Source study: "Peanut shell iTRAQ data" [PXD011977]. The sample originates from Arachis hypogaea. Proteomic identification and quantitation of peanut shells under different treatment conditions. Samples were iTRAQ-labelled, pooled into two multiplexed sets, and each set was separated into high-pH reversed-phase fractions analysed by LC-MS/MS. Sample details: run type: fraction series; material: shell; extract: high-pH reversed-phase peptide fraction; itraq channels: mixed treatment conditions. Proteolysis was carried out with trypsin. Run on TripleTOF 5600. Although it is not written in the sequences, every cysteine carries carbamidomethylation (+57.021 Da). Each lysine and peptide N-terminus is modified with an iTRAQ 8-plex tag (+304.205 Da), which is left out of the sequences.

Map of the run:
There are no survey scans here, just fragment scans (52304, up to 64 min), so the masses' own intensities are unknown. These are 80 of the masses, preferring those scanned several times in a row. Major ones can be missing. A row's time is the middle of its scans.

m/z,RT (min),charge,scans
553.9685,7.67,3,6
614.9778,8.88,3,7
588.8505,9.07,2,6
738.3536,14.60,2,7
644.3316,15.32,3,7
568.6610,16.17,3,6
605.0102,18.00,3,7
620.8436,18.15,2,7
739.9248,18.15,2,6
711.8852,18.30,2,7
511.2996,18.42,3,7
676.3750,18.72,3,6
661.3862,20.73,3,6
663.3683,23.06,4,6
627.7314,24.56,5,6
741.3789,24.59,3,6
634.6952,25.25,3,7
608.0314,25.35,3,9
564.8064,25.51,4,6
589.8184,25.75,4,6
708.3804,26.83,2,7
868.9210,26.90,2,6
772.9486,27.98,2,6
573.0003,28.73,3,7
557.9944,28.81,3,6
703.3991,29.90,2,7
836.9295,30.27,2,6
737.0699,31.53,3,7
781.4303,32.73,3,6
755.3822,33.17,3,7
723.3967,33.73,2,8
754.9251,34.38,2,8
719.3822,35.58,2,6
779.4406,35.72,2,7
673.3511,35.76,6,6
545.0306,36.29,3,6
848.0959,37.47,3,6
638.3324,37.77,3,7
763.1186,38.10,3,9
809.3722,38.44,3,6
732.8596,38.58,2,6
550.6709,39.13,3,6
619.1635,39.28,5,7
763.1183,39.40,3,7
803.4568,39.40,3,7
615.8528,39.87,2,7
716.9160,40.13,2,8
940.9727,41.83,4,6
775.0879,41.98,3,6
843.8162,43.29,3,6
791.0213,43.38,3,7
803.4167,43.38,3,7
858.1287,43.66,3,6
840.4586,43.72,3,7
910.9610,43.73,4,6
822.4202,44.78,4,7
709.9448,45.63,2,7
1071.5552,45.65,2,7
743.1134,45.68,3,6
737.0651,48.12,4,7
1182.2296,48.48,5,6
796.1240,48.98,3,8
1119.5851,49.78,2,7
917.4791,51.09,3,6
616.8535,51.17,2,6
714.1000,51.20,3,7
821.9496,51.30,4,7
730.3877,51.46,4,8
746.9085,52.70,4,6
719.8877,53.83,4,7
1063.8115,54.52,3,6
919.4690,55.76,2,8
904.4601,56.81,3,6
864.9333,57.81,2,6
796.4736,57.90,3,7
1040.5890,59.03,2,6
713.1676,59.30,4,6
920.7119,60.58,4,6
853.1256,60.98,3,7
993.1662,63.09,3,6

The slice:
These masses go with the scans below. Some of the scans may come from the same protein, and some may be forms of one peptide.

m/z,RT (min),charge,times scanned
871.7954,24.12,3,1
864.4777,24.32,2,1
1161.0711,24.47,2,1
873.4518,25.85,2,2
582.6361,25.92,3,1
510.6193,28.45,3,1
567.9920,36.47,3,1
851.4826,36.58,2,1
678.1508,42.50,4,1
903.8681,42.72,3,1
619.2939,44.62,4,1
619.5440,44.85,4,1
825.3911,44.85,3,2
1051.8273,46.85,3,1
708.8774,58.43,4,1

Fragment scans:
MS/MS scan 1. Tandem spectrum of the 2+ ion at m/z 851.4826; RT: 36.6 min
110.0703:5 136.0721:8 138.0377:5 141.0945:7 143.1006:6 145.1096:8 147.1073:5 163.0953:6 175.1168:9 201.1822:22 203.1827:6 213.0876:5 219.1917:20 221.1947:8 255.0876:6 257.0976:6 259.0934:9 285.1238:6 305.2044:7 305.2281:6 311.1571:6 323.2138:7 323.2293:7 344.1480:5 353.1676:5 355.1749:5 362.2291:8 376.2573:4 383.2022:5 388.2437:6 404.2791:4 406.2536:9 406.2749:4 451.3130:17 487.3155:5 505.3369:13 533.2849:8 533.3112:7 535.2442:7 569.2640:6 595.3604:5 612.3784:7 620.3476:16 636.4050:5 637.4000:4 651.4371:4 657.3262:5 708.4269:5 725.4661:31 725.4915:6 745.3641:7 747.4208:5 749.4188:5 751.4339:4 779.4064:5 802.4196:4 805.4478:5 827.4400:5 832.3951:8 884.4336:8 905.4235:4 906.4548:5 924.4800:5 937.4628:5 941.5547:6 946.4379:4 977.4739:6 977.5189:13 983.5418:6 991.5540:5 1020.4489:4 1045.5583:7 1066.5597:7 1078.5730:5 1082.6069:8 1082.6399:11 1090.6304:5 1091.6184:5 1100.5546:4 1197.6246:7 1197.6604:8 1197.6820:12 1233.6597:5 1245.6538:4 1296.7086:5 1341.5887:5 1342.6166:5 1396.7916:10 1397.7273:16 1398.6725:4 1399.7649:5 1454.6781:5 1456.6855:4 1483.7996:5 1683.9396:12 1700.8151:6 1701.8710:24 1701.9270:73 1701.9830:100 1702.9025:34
Putative IDs: {"TVN(deam)ELDLPILNR": "secure, 99%"}
Explained peaks: 725.47 [y6], 620.35 [b3], 505.34 [b2], 977.52 [b6], 1396.79 [b10-NH3], 175.12 [y1], 406.25 [b1], 1082.61 [y9], 1197.66 [y10], 612.38 [y5], 533.31 [y9-NH3++], 487.32 [b2-H2O], 1296.71 [y11], 595.36 [y5-NH3], 708.43 [y6-NH3]

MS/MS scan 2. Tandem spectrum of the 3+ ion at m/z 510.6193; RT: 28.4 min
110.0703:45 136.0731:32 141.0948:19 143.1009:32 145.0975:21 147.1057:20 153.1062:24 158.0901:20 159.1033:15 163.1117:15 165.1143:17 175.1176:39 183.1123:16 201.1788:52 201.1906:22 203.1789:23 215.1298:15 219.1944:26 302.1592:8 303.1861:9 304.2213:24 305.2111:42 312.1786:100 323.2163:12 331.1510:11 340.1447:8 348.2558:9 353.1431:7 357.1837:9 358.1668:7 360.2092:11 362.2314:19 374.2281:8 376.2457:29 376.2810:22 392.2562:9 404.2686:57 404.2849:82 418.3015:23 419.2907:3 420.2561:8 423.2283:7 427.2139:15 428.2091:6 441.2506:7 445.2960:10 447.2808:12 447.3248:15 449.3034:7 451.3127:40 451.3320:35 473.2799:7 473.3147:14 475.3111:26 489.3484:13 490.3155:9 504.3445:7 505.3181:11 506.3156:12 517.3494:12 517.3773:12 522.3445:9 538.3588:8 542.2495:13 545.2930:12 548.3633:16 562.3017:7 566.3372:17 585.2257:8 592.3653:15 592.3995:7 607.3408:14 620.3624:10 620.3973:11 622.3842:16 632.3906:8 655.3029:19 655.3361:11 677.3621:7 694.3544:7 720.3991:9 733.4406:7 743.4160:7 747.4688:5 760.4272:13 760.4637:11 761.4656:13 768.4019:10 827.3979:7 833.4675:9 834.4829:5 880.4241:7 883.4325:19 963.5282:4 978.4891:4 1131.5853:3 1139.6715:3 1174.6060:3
Putative IDs: {"VLQDIIDDHR selected as M+2": "secure, 98%"}
Explained peaks: 312.18 [y2], 404.28 [b1], 110.07 [Imm-H], 305.21 [tag ion], 175.12 [y1], 376.28 [a1], 158.09 [y1-NH3], 883.43 [y7], 655.30 [y5], 761.47 [b4 isotope], 760.46 [b4], 768.40 [y6], 743.42 [b4-NH3], 677.36 [b9++]

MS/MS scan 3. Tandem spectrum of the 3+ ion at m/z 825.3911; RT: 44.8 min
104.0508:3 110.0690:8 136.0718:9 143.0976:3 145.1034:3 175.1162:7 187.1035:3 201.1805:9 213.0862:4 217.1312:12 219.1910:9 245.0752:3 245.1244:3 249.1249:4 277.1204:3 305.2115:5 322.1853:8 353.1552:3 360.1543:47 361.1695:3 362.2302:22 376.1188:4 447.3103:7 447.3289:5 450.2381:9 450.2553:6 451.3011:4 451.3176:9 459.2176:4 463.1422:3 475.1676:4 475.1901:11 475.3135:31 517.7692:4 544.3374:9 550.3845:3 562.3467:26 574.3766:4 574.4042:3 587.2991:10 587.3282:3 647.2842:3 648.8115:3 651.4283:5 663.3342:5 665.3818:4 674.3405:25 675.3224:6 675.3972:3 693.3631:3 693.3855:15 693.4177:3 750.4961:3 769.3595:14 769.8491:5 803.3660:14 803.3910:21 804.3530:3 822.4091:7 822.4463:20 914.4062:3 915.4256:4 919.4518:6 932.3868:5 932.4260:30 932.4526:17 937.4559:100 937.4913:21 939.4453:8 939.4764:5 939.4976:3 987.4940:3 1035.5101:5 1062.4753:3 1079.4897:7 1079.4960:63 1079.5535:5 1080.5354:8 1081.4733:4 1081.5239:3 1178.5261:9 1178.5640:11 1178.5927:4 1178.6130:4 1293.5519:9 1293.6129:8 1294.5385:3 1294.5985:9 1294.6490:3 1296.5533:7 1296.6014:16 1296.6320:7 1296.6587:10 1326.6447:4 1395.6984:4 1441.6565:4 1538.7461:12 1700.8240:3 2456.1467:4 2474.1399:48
Putative IDs: {"GISMEDPFDVFEESHQFR": "secure, 99%"}
Explained peaks: 937.46 [b6], 2474.14 [parent], 360.15 [DPF internal], 475.31 [b2], 932.43 [y7], 562.35 [b3], 674.34 [y5], 362.23 [b1], 803.39 [y6], 822.45 [b5], 1296.60 [b9], 693.39 [b4], 769.36 [y12++], 1178.56 [y9], 587.30 [y4], 544.34 [b3-H2O], 450.24 [y3], 110.07 [Imm-H], 322.19 [y2], 175.12 [y1], 1079.49 [y8], 919.45 [b6-H2O], 447.33 [a2], 305.21 [tag ion], 213.09 [DP internal], 1395.70 [b10], 245.08 [ED internal], 353.16 [SHQ internal], 647.28 [y10++], 1062.48 [y8-NH3], 914.41 [y7-H2O], 104.05 [Imm-M]

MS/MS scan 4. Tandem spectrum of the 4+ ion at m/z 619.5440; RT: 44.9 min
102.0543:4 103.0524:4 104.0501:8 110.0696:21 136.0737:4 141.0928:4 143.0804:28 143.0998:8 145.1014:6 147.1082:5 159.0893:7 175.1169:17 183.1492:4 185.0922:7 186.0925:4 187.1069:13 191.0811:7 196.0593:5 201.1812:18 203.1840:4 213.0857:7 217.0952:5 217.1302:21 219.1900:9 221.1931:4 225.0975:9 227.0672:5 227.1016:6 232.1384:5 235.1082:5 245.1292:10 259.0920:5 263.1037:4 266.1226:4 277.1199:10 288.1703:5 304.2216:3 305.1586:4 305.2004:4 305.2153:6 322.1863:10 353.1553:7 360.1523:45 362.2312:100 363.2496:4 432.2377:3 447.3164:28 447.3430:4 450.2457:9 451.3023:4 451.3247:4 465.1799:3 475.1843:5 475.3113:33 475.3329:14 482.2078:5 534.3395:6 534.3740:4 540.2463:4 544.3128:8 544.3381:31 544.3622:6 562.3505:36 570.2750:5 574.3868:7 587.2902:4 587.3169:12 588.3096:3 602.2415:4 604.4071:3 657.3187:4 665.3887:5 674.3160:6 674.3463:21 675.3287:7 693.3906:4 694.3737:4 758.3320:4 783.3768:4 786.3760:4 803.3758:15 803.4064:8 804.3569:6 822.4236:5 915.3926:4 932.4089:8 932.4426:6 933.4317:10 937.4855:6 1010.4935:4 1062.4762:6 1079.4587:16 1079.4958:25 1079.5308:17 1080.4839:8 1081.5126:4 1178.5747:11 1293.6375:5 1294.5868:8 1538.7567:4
Putative IDs: {"GISMEDPFDVFEESHQFR selected as M+1": "secure, 99%"}
Explained peaks: 362.23 [b1], 360.15 [DPF internal], 562.35 [b3], 475.31 [b2], 544.34 [b3-H2O], 447.32 [a2], 1079.50 [y8], 110.07 [Imm-H], 674.35 [y5], 175.12 [y1], 803.38 [y6], 1178.57 [y9], 322.19 [y2], 245.13 [PF internal], 225.10 [SH internal], 450.25 [y3], 104.05 [Imm-M], 932.41 [y7], 185.09 [DP-CO internal], 213.09 [DP internal], 353.16 [SHQ internal], 1062.48 [y8-NH3], 235.11 [FD-CO internal], 665.39 [a4], 822.42 [b5], 259.09 [EE internal], 475.18 [DPFD internal], 570.28 [y4-NH3], 693.39 [b4], 266.12 [HQ internal], 657.32 [y5-NH3], 102.05 [Imm-E], 263.10 [FD internal], 915.39 [y7-NH3], 305.16 [y2-NH3], 540.25 [y8++]

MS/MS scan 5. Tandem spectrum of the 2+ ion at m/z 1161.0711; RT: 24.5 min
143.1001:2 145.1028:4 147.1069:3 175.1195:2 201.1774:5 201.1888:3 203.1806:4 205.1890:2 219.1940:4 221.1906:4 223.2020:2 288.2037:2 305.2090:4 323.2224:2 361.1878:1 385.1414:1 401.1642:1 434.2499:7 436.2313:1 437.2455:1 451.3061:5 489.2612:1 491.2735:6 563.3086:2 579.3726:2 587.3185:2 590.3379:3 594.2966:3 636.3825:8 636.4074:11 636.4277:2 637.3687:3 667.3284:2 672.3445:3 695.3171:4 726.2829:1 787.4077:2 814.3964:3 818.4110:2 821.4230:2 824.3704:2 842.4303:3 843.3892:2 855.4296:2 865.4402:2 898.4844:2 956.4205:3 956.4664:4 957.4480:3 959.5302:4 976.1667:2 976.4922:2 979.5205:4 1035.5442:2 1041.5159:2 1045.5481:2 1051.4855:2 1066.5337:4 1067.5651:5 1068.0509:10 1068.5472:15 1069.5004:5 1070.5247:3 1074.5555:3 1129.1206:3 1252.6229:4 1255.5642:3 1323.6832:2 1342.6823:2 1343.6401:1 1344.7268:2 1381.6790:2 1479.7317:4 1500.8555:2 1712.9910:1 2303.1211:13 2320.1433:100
Putative IDs: {"ECTFGGIWSGGGGN(deam)GQK": "favoured, 65%"}
Explained peaks: 636.41 [y3], 434.25 [b1], 1252.62 [y10], 1066.53 [y9], 979.52 [y8], 1479.73 [y13], 305.21 [tag ion], 594.30 [b2], 667.33 [a3], 579.37 [y2], 855.43 [y15-H2O++]

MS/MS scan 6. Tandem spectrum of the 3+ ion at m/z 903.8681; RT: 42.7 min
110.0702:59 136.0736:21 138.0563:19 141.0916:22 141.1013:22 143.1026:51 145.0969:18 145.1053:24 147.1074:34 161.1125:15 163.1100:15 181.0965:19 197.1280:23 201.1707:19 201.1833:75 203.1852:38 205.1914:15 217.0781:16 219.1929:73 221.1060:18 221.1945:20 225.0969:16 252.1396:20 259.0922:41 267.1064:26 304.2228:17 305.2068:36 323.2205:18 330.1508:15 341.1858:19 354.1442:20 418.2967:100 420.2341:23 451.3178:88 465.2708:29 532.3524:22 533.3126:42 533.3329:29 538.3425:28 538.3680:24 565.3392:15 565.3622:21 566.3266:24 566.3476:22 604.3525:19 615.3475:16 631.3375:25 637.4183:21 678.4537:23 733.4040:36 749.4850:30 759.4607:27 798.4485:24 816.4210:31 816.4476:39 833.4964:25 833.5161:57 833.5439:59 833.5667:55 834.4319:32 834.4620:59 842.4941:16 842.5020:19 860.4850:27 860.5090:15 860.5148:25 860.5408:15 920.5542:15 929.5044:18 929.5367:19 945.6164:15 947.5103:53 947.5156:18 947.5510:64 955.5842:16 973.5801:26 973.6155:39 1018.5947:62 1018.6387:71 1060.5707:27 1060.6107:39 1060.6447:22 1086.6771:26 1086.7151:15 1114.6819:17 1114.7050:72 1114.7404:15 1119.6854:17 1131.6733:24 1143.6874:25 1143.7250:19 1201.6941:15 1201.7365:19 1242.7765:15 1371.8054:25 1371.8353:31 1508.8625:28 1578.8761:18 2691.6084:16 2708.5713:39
Putative IDs: {"LGGLNTLLGVEHSPALPVVSK": "secure, 99%"}
Explained peaks: 418.30 [b1], 451.32 [y1], 1114.71 [y8], 110.07 [Imm-H], 833.54 [y5], 973.62 [b7], 538.34 [y2], 1508.86 [b12], 759.46 [b5], 1086.68 [b8], 860.51 [b6], 1143.69 [b9], 1371.81 [b11], 798.45 [b13++], 637.42 [y3], 842.50 [b6-H2O], 1201.74 [y9], 1578.88 [b13-NH3], 955.58 [b7-H2O], 860.51 [y14-NH3++], 1242.78 [b10]

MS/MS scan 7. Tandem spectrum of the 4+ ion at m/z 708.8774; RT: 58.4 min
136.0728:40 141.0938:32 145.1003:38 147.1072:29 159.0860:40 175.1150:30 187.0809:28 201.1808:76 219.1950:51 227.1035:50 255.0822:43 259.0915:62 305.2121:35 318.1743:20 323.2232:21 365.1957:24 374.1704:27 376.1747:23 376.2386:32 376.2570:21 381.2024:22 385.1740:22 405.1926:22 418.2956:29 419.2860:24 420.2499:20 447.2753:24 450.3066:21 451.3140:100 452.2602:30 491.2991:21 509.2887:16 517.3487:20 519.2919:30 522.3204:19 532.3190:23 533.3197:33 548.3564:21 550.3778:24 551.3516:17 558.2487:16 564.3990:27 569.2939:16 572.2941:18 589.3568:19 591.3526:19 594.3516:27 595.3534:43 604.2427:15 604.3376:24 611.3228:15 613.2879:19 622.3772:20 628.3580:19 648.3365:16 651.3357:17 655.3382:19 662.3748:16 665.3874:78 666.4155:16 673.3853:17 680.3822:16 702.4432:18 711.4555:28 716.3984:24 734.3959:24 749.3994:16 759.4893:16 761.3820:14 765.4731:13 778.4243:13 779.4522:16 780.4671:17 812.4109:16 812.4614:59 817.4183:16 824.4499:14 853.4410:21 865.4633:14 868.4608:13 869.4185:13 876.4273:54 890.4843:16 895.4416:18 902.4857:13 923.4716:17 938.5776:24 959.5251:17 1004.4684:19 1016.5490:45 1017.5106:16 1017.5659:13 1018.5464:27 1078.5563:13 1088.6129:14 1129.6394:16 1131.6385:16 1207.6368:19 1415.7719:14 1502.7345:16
Putative IDs: {"AAFAFFGIFSGTEENPEFIK selected as M+2": "probable, 90%", "AAFAFFGIFSGTEEN(deam)PEFIK selected as M+1": "outside chance, 5%"}
Explained peaks under the best match: 451.31 [y1], 665.39 [b4], 812.46 [b5], 1016.55 [b7], 595.35 [b3 isotope], 305.21 [tag ion], 564.40 [y2], 594.35 [b3], 419.29 [a2], 734.40 [y10++], 376.26 [b1], 655.34 [y8++], 959.53 [b6], 1129.64 [b8]

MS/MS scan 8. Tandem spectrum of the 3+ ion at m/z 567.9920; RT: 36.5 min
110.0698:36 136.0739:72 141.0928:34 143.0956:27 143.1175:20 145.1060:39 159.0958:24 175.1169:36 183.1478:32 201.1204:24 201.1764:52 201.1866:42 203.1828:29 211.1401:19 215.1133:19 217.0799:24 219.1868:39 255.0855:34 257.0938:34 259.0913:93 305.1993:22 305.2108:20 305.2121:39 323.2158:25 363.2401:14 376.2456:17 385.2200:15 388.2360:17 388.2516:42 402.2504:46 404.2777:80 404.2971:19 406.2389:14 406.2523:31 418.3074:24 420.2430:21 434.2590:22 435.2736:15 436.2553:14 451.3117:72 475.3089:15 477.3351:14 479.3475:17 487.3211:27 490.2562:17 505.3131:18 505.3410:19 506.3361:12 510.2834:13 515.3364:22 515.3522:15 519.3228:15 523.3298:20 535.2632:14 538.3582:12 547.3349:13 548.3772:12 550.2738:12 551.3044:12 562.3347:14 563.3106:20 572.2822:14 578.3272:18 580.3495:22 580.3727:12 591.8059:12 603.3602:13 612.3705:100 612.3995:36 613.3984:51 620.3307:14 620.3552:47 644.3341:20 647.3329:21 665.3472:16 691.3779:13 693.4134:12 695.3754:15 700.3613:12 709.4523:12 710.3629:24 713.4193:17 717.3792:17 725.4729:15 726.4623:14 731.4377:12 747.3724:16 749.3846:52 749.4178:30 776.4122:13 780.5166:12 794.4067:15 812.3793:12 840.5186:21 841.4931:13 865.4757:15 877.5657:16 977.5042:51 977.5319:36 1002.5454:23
The same neutral mass as scan 1, in a different charge state and at about the same time. The peaks in common include scan 1's b1, b3, b6, y1 and y6.
Putative IDs: {"TVN(deam)ELDLPILNR": "uncertain, 50%"}
Explained peaks: 749.38 [b4], 977.50 [b6], 620.36 [b3], 402.25 [y3], 305.21 [tag ion], 175.12 [y1], 406.25 [b1], 487.32 [b2-H2O], 515.34 [y4], 725.47 [y6], 385.22 [y3-NH3], 363.24 [y6++], 477.34 [a2]

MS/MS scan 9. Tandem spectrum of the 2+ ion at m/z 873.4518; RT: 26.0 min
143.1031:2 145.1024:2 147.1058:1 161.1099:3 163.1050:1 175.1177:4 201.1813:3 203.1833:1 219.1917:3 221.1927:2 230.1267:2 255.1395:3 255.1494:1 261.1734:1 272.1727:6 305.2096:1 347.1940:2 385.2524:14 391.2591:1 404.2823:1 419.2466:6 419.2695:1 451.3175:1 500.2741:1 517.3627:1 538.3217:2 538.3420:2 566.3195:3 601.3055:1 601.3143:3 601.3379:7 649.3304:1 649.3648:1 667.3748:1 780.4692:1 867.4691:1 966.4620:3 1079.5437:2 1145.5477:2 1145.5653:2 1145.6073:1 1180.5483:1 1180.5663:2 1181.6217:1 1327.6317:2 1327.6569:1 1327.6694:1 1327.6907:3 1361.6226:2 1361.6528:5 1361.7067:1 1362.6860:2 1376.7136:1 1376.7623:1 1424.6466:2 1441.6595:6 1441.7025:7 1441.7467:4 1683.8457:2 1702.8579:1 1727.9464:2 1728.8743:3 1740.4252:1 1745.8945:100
Putative IDs: {"NFTLSYDTDIPR": "secure, 99%"}
Explained peaks: 1745.89 [parent], 385.25 [y3], 601.34 [y5], 272.17 [y2], 1361.65 [b9], 175.12 [y1], 566.32 [b2], 966.46 [y8], 538.32 [a2], 1145.57 [b7], 1180.57 [y10], 1079.54 [y9], 667.37 [b3], 780.47 [b4], 1327.66 [y11], 255.15 [y2-NH3], 649.36 [b3-H2O], 500.27 [y4], 391.26 [a1]

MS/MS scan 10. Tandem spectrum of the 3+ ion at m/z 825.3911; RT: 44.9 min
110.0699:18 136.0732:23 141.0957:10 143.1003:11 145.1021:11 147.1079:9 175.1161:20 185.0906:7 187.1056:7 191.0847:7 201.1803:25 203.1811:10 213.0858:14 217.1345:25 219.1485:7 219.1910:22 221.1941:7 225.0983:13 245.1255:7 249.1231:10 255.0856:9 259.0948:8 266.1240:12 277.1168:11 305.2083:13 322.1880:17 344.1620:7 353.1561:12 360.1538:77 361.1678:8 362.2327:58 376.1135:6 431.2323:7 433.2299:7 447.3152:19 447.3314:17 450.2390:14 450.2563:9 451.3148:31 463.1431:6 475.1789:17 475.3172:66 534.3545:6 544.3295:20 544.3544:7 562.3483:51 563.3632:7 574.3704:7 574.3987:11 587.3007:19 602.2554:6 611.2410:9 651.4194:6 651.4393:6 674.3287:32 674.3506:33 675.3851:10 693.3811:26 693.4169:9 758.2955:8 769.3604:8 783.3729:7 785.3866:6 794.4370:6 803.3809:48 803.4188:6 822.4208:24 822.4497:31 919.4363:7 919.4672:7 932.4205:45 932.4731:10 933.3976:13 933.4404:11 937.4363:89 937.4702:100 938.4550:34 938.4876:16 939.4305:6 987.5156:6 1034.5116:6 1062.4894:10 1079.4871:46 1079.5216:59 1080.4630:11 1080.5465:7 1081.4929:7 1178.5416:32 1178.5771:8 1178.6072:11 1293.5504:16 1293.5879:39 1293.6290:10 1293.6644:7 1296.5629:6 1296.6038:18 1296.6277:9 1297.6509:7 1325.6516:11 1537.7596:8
Same precursor as scan 3 and at about the same time. Recurring here: that scan's y3, y4, y5, y6, y7, y8, y9 and y12++.
Putative IDs: {"GISMEDPFDVFEESHQFR": "secure, 99%"}
Explained peaks: 937.47 [b6], 360.15 [DPF internal], 475.32 [b2], 362.23 [b1], 562.35 [b3], 803.38 [y6], 1079.49 [y8], 932.42 [y7], 1293.59 [y10], 1178.54 [y9], 674.33 [y5], 693.38 [b4], 217.13 [PF-CO internal], 822.42 [b5], 175.12 [y1], 544.33 [b3-H2O], 587.30 [y4], 447.32 [a2], 110.07 [Imm-H], 1296.60 [b9], 475.18 [DPFD internal], 322.19 [y2], 450.24 [y3], 213.09 [DP internal], 225.10 [SH internal], 266.12 [HQ internal], 353.16 [SHQ internal], 277.12 [FE internal], 249.12 [FE-CO internal], 675.39 [b4-H2O], 769.36 [y12++], 185.09 [DP-CO internal], 245.13 [PF internal], 919.44 [b6-H2O], 1034.51 [b7], 534.35 [a3], 376.11 [MED internal], 794.44 [a5]

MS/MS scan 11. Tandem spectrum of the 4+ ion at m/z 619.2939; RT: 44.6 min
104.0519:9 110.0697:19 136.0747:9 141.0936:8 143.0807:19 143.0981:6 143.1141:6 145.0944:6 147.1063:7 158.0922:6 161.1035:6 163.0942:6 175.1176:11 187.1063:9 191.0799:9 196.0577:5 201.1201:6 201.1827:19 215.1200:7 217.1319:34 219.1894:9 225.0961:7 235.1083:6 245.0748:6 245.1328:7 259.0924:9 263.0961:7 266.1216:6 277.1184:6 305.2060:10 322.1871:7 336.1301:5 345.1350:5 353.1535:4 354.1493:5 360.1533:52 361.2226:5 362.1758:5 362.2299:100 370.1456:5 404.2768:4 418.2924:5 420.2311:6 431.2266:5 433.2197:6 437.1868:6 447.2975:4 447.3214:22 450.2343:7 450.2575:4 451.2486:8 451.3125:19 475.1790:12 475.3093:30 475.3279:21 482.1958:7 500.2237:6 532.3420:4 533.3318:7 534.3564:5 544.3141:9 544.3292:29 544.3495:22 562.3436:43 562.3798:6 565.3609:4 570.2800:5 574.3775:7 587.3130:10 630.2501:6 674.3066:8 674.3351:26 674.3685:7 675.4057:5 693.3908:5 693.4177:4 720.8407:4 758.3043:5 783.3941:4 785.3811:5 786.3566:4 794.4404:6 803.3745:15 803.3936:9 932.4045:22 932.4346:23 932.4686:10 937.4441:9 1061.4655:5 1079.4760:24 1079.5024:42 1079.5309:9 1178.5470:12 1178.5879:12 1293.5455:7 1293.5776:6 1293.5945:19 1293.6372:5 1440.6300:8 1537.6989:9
The same neutral mass as scan 3, in a different charge state and at about the same time. Shared peaks include scan 3's y2, y3, y4, y5, y6, y7, y8 and y9.
Putative IDs: {"GISMEDPFDVFEESHQFR": "secure, 99%"}
Explained peaks: 362.23 [b1], 360.15 [DPF internal], 562.34 [b3], 1079.50 [y8], 475.31 [b2], 674.34 [y5], 932.43 [y7], 447.32 [a2], 544.35 [b3-H2O], 110.07 [Imm-H], 803.37 [y6], 475.18 [DPFD internal], 1178.55 [y9], 175.12 [y1], 587.31 [y4], 937.44 [b6], 104.05 [Imm-M], 1537.70 [y12], 259.09 [EE internal], 1440.63 [y11], 322.19 [y2], 482.20 [ESHQ internal], 450.23 [y3], 225.10 [SH internal], 433.22 [y3-NH3], 158.09 [y1-NH3], 277.12 [FE internal], 1293.58 [y10], 500.22 [SHQF internal], 266.12 [HQ internal], 201.12 [IS internal], 245.07 [ED internal], 693.39 [b4], 1061.47 [y8-H2O], 570.28 [y4-NH3], 785.38 [y6-H2O], 534.36 [a3], 353.15 [SHQ internal], 786.36 [y6-NH3], 720.84 [y11++]

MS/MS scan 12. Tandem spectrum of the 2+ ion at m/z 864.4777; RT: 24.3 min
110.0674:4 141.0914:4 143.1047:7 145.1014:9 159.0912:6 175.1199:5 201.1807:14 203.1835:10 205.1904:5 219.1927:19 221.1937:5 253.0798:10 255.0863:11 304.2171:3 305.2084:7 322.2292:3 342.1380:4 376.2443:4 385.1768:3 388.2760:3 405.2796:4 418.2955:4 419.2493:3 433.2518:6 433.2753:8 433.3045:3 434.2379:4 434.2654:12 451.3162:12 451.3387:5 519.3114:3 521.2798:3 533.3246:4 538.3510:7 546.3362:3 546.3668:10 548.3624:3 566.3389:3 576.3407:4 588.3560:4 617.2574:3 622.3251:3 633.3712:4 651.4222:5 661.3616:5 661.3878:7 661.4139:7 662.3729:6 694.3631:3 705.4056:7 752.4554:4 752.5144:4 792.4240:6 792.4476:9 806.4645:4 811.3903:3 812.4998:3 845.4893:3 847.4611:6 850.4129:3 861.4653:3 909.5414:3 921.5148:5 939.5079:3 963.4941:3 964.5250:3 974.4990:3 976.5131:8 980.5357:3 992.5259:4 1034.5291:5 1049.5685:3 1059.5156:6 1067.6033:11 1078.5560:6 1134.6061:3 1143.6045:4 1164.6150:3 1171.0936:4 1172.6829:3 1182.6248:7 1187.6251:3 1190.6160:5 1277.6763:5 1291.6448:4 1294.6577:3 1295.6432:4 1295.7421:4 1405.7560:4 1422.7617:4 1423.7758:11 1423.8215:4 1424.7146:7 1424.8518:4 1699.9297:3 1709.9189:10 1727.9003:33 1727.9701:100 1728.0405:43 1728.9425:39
Putative IDs: {"QIDWETLSK": "probable, 90%"}
Explained peaks: 1727.97 [parent], 451.32 [y1], 1067.60 [y6], 433.28 [b1], 976.51 [b5], 1182.62 [y7], 538.35 [y2], 661.39 [b3], 159.09 [Imm-W], 847.46 [b4], 1190.62 [b7], 1277.68 [b8], 651.42 [y3], 405.28 [a1], 1164.62 [y7-H2O], 433.30 [y1-H2O]

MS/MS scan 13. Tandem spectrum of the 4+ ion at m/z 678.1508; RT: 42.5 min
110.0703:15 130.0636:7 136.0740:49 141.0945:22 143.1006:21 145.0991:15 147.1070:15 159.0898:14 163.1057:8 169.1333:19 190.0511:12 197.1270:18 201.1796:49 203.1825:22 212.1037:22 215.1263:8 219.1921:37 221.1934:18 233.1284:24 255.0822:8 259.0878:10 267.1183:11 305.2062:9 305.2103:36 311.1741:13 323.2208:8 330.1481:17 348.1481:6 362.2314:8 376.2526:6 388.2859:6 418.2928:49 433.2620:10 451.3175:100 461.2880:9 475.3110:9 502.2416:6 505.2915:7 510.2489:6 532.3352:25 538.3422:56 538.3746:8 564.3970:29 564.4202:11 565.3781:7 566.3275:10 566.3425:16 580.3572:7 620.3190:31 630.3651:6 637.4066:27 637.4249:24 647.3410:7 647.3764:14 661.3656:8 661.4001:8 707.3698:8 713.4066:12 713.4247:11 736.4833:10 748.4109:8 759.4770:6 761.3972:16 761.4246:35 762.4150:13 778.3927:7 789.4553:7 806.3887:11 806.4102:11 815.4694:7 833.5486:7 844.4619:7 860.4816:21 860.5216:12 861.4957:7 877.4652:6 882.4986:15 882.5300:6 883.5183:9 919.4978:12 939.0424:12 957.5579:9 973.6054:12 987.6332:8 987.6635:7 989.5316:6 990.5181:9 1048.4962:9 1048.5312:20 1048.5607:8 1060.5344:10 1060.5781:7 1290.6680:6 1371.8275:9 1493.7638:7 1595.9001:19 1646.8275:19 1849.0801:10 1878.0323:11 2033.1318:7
Same neutral mass as scan 6, at another charge and at about the same time. Shared peaks include scan 6's b5, b6, b7, b11, y1, y2, y3 and y5.
Putative IDs: {"LGGLNTLLGVEHSPALPVVSK": "probable, 90%"}
Explained peaks: 451.32 [y1], 538.34 [y2], 418.29 [b1], 305.21 [tag ion], 532.34 [b3], 637.42 [y3], 1595.90 [b13], 882.50 [b15++], 110.07 [Imm-H], 973.61 [b7], 939.04 [b16++], 860.52 [b6], 736.48 [y4], 475.31 [b2], 1371.83 [b11], 661.40 [y10-NH3++], 833.55 [y5], 789.46 [b13-H2O++], 759.48 [b5]

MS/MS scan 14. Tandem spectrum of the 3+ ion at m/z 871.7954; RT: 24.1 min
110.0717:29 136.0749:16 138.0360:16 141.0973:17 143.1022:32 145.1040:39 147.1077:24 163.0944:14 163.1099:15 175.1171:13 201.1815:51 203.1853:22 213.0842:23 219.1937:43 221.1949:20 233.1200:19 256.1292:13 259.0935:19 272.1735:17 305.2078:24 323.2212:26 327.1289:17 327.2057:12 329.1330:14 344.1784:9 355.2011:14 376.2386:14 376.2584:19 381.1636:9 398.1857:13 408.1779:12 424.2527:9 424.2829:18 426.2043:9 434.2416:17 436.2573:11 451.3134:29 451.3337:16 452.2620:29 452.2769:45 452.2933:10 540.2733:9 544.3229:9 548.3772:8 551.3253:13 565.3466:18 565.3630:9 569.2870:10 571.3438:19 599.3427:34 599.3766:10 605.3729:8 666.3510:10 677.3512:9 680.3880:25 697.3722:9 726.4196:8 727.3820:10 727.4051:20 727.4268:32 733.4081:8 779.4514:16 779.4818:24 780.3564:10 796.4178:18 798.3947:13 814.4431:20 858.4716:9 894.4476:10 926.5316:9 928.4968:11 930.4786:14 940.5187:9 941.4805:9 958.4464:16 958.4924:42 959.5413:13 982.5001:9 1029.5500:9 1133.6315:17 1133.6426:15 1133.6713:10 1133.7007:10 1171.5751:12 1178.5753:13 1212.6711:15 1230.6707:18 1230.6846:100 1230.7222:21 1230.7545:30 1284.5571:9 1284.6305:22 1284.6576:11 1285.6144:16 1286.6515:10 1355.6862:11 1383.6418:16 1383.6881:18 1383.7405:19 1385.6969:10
Putative IDs: {"FFQSGSPDNVPPGTVVDNK": "secure, 99%"}
Explained peaks: 1230.68 [y9], 452.28 [b1], 958.49 [b6], 599.34 [b2], 451.31 [y1], 680.39 [y3], 1284.63 [b9], 727.41 [b3], 814.44 [b4], 571.34 [a2], 796.42 [b4-H2O], 424.28 [a1], 1383.69 [b10], 327.13 [PDN internal], 779.45 [y4], 1133.64 [y8], 1212.67 [y9-H2O], 256.13 [PGT internal], 1355.69 [a10], 569.29 [PGTVVD internal], 941.48 [b6-NH3], 565.36 [y2]

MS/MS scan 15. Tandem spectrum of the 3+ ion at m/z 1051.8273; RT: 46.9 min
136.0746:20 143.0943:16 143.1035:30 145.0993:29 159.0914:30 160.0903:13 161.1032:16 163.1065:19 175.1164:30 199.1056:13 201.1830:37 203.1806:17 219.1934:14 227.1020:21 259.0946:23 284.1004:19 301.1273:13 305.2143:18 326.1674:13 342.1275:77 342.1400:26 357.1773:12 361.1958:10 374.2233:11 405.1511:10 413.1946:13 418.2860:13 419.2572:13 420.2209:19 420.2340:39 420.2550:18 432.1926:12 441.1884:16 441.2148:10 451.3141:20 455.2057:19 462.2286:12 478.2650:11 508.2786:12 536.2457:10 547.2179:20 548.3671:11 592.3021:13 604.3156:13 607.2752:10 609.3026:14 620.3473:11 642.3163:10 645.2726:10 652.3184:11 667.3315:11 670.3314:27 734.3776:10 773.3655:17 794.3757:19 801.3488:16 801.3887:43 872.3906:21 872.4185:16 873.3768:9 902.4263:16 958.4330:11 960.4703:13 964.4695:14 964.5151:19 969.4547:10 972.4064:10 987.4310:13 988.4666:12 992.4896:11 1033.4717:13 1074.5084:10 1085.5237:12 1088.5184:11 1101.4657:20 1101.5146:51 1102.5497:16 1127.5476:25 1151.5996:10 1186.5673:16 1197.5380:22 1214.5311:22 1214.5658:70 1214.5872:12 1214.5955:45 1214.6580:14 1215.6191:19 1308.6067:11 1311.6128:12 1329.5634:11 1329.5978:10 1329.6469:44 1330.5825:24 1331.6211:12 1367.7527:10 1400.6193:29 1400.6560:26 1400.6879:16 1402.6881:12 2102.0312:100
Putative IDs: {"N(deam)SYMWNLPEDVVAN(deam)SYGLQYEQAR": "secure, 98%"}
Explained peaks: 342.13 [PED internal], 1101.51 [b6], 801.39 [b4], 420.23 [b1], 159.09 [Imm-W], 175.12 [y1], 670.33 [b3], 1400.66 [y12], 1127.55 [y9], 1197.54 [b7-NH3], 136.07 [Imm-Y], 794.38 [y6], 964.47 [y8], 1214.59 [b7], 1311.61 [b8], 652.32 [b3-H2O], 1329.60 [y11], 969.45 [b5-H2O]

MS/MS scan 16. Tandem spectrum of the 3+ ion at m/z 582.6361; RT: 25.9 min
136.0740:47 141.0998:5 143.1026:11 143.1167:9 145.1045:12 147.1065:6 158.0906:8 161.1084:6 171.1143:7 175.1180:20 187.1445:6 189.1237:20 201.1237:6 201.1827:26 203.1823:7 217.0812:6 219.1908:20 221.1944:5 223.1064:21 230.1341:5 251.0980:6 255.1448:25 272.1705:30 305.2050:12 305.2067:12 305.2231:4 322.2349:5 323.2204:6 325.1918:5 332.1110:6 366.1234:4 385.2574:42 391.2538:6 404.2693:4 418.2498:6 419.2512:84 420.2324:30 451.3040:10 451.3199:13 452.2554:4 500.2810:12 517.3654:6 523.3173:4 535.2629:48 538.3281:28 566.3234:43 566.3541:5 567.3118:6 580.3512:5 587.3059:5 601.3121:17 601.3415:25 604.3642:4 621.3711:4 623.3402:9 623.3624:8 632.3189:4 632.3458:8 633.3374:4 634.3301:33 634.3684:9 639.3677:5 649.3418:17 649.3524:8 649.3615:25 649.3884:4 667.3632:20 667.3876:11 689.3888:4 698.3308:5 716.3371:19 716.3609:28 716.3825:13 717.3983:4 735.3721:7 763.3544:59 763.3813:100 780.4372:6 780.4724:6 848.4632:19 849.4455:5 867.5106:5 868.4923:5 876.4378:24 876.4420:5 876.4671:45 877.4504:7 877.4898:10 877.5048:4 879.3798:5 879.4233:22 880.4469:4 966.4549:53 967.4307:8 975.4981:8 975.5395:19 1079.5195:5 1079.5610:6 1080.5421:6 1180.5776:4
The same neutral mass as scan 9, in a different charge state and at about the same time. The peaks in common include that scan's y1, y2, y3, y4, y5, y8, y9 and y10.
Putative IDs: {"NFTLSYDTDIPR": "secure, 99%"}
Explained peaks: 419.25 [b1], 966.45 [y8], 136.07 [Imm-Y], 566.32 [b2], 385.26 [y3], 272.17 [y2], 716.36 [y6], 538.33 [a2], 649.36 [b3-H2O], 601.34 [y5], 255.14 [y2-NH3], 879.42 [y7], 667.36 [b3], 175.12 [y1], 500.28 [y4], 158.09 [y1-NH3], 391.25 [a1], 1079.52 [y9], 639.37 [a3], 1180.58 [y10]

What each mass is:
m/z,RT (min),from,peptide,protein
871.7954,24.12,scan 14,FFQSGSPDNVPPGTVVDNK,Protein argonaute (A0A445DKV8)
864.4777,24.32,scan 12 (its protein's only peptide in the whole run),QIDWETLSK,"Glutamate--tRNA ligase, chloroplastic/mitochondrial (A0A444XEB9) (rests on one peptide)"
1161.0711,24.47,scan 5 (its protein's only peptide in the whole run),ECTFGGIWSGGGGN(deam)GQK (uncertain),"Apyrase (A0A445CT43), if the peptide is right (rests on one peptide)"
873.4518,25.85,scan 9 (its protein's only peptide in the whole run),NFTLSYDTDIPR,glucuronokinase (A0A445D481) (rests on one peptide)
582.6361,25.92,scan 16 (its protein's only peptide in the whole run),NFTLSYDTDIPR,glucuronokinase (A0A445D481) (rests on one peptide)
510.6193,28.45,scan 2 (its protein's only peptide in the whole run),VLQDIIDDHR selected as M+2,Cytochrome P450 (A0A444YFF6) (rests on one peptide)
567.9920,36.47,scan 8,TVN(deam)ELDLPILNR (uncertain),"Arachin Ahy-3 (Q647H2), if the peptide is right"
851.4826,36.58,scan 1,TVN(deam)ELDLPILNR,Arachin Ahy-3 (Q647H2)
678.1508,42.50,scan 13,LGGLNTLLGVEHSPALPVVSK,Protein argonaute (A0A445DKV8)
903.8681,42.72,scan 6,LGGLNTLLGVEHSPALPVVSK,Protein argonaute (A0A445DKV8)
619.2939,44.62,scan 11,GISMEDPFDVFEESHQFR,a variant or close relative of Protein argonaute (A0A445DKV8)
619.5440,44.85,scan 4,GISMEDPFDVFEESHQFR selected as M+1,a variant or close relative of Protein argonaute (A0A445DKV8)
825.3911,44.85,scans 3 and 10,GISMEDPFDVFEESHQFR,a variant or close relative of Protein argonaute (A0A445DKV8)
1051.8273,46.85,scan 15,N(deam)SYMWNLPEDVVAN(deam)SYGLQYEQAR,Arachin Ahy-3 (Q647H2)
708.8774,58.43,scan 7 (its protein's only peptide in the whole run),AAFAFFGIFSGTEENPEFIK selected as M+2,Rhodanese domain-containing protein (A0A445CB69) (rests on one peptide)

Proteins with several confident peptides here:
- Scans 1 and 15: 2 peptides of Arachin Ahy-3 (Q647H2). These scans cover residues 331-342 and 437-460 of its 484 residues. Scan 8 may belong here too.
- Scans 3, 4, 6, 10, 11, 13 and 14: 3 peptides of Protein argonaute (Ahy_A04g021608, A0A445DKV8) or of its close relatives.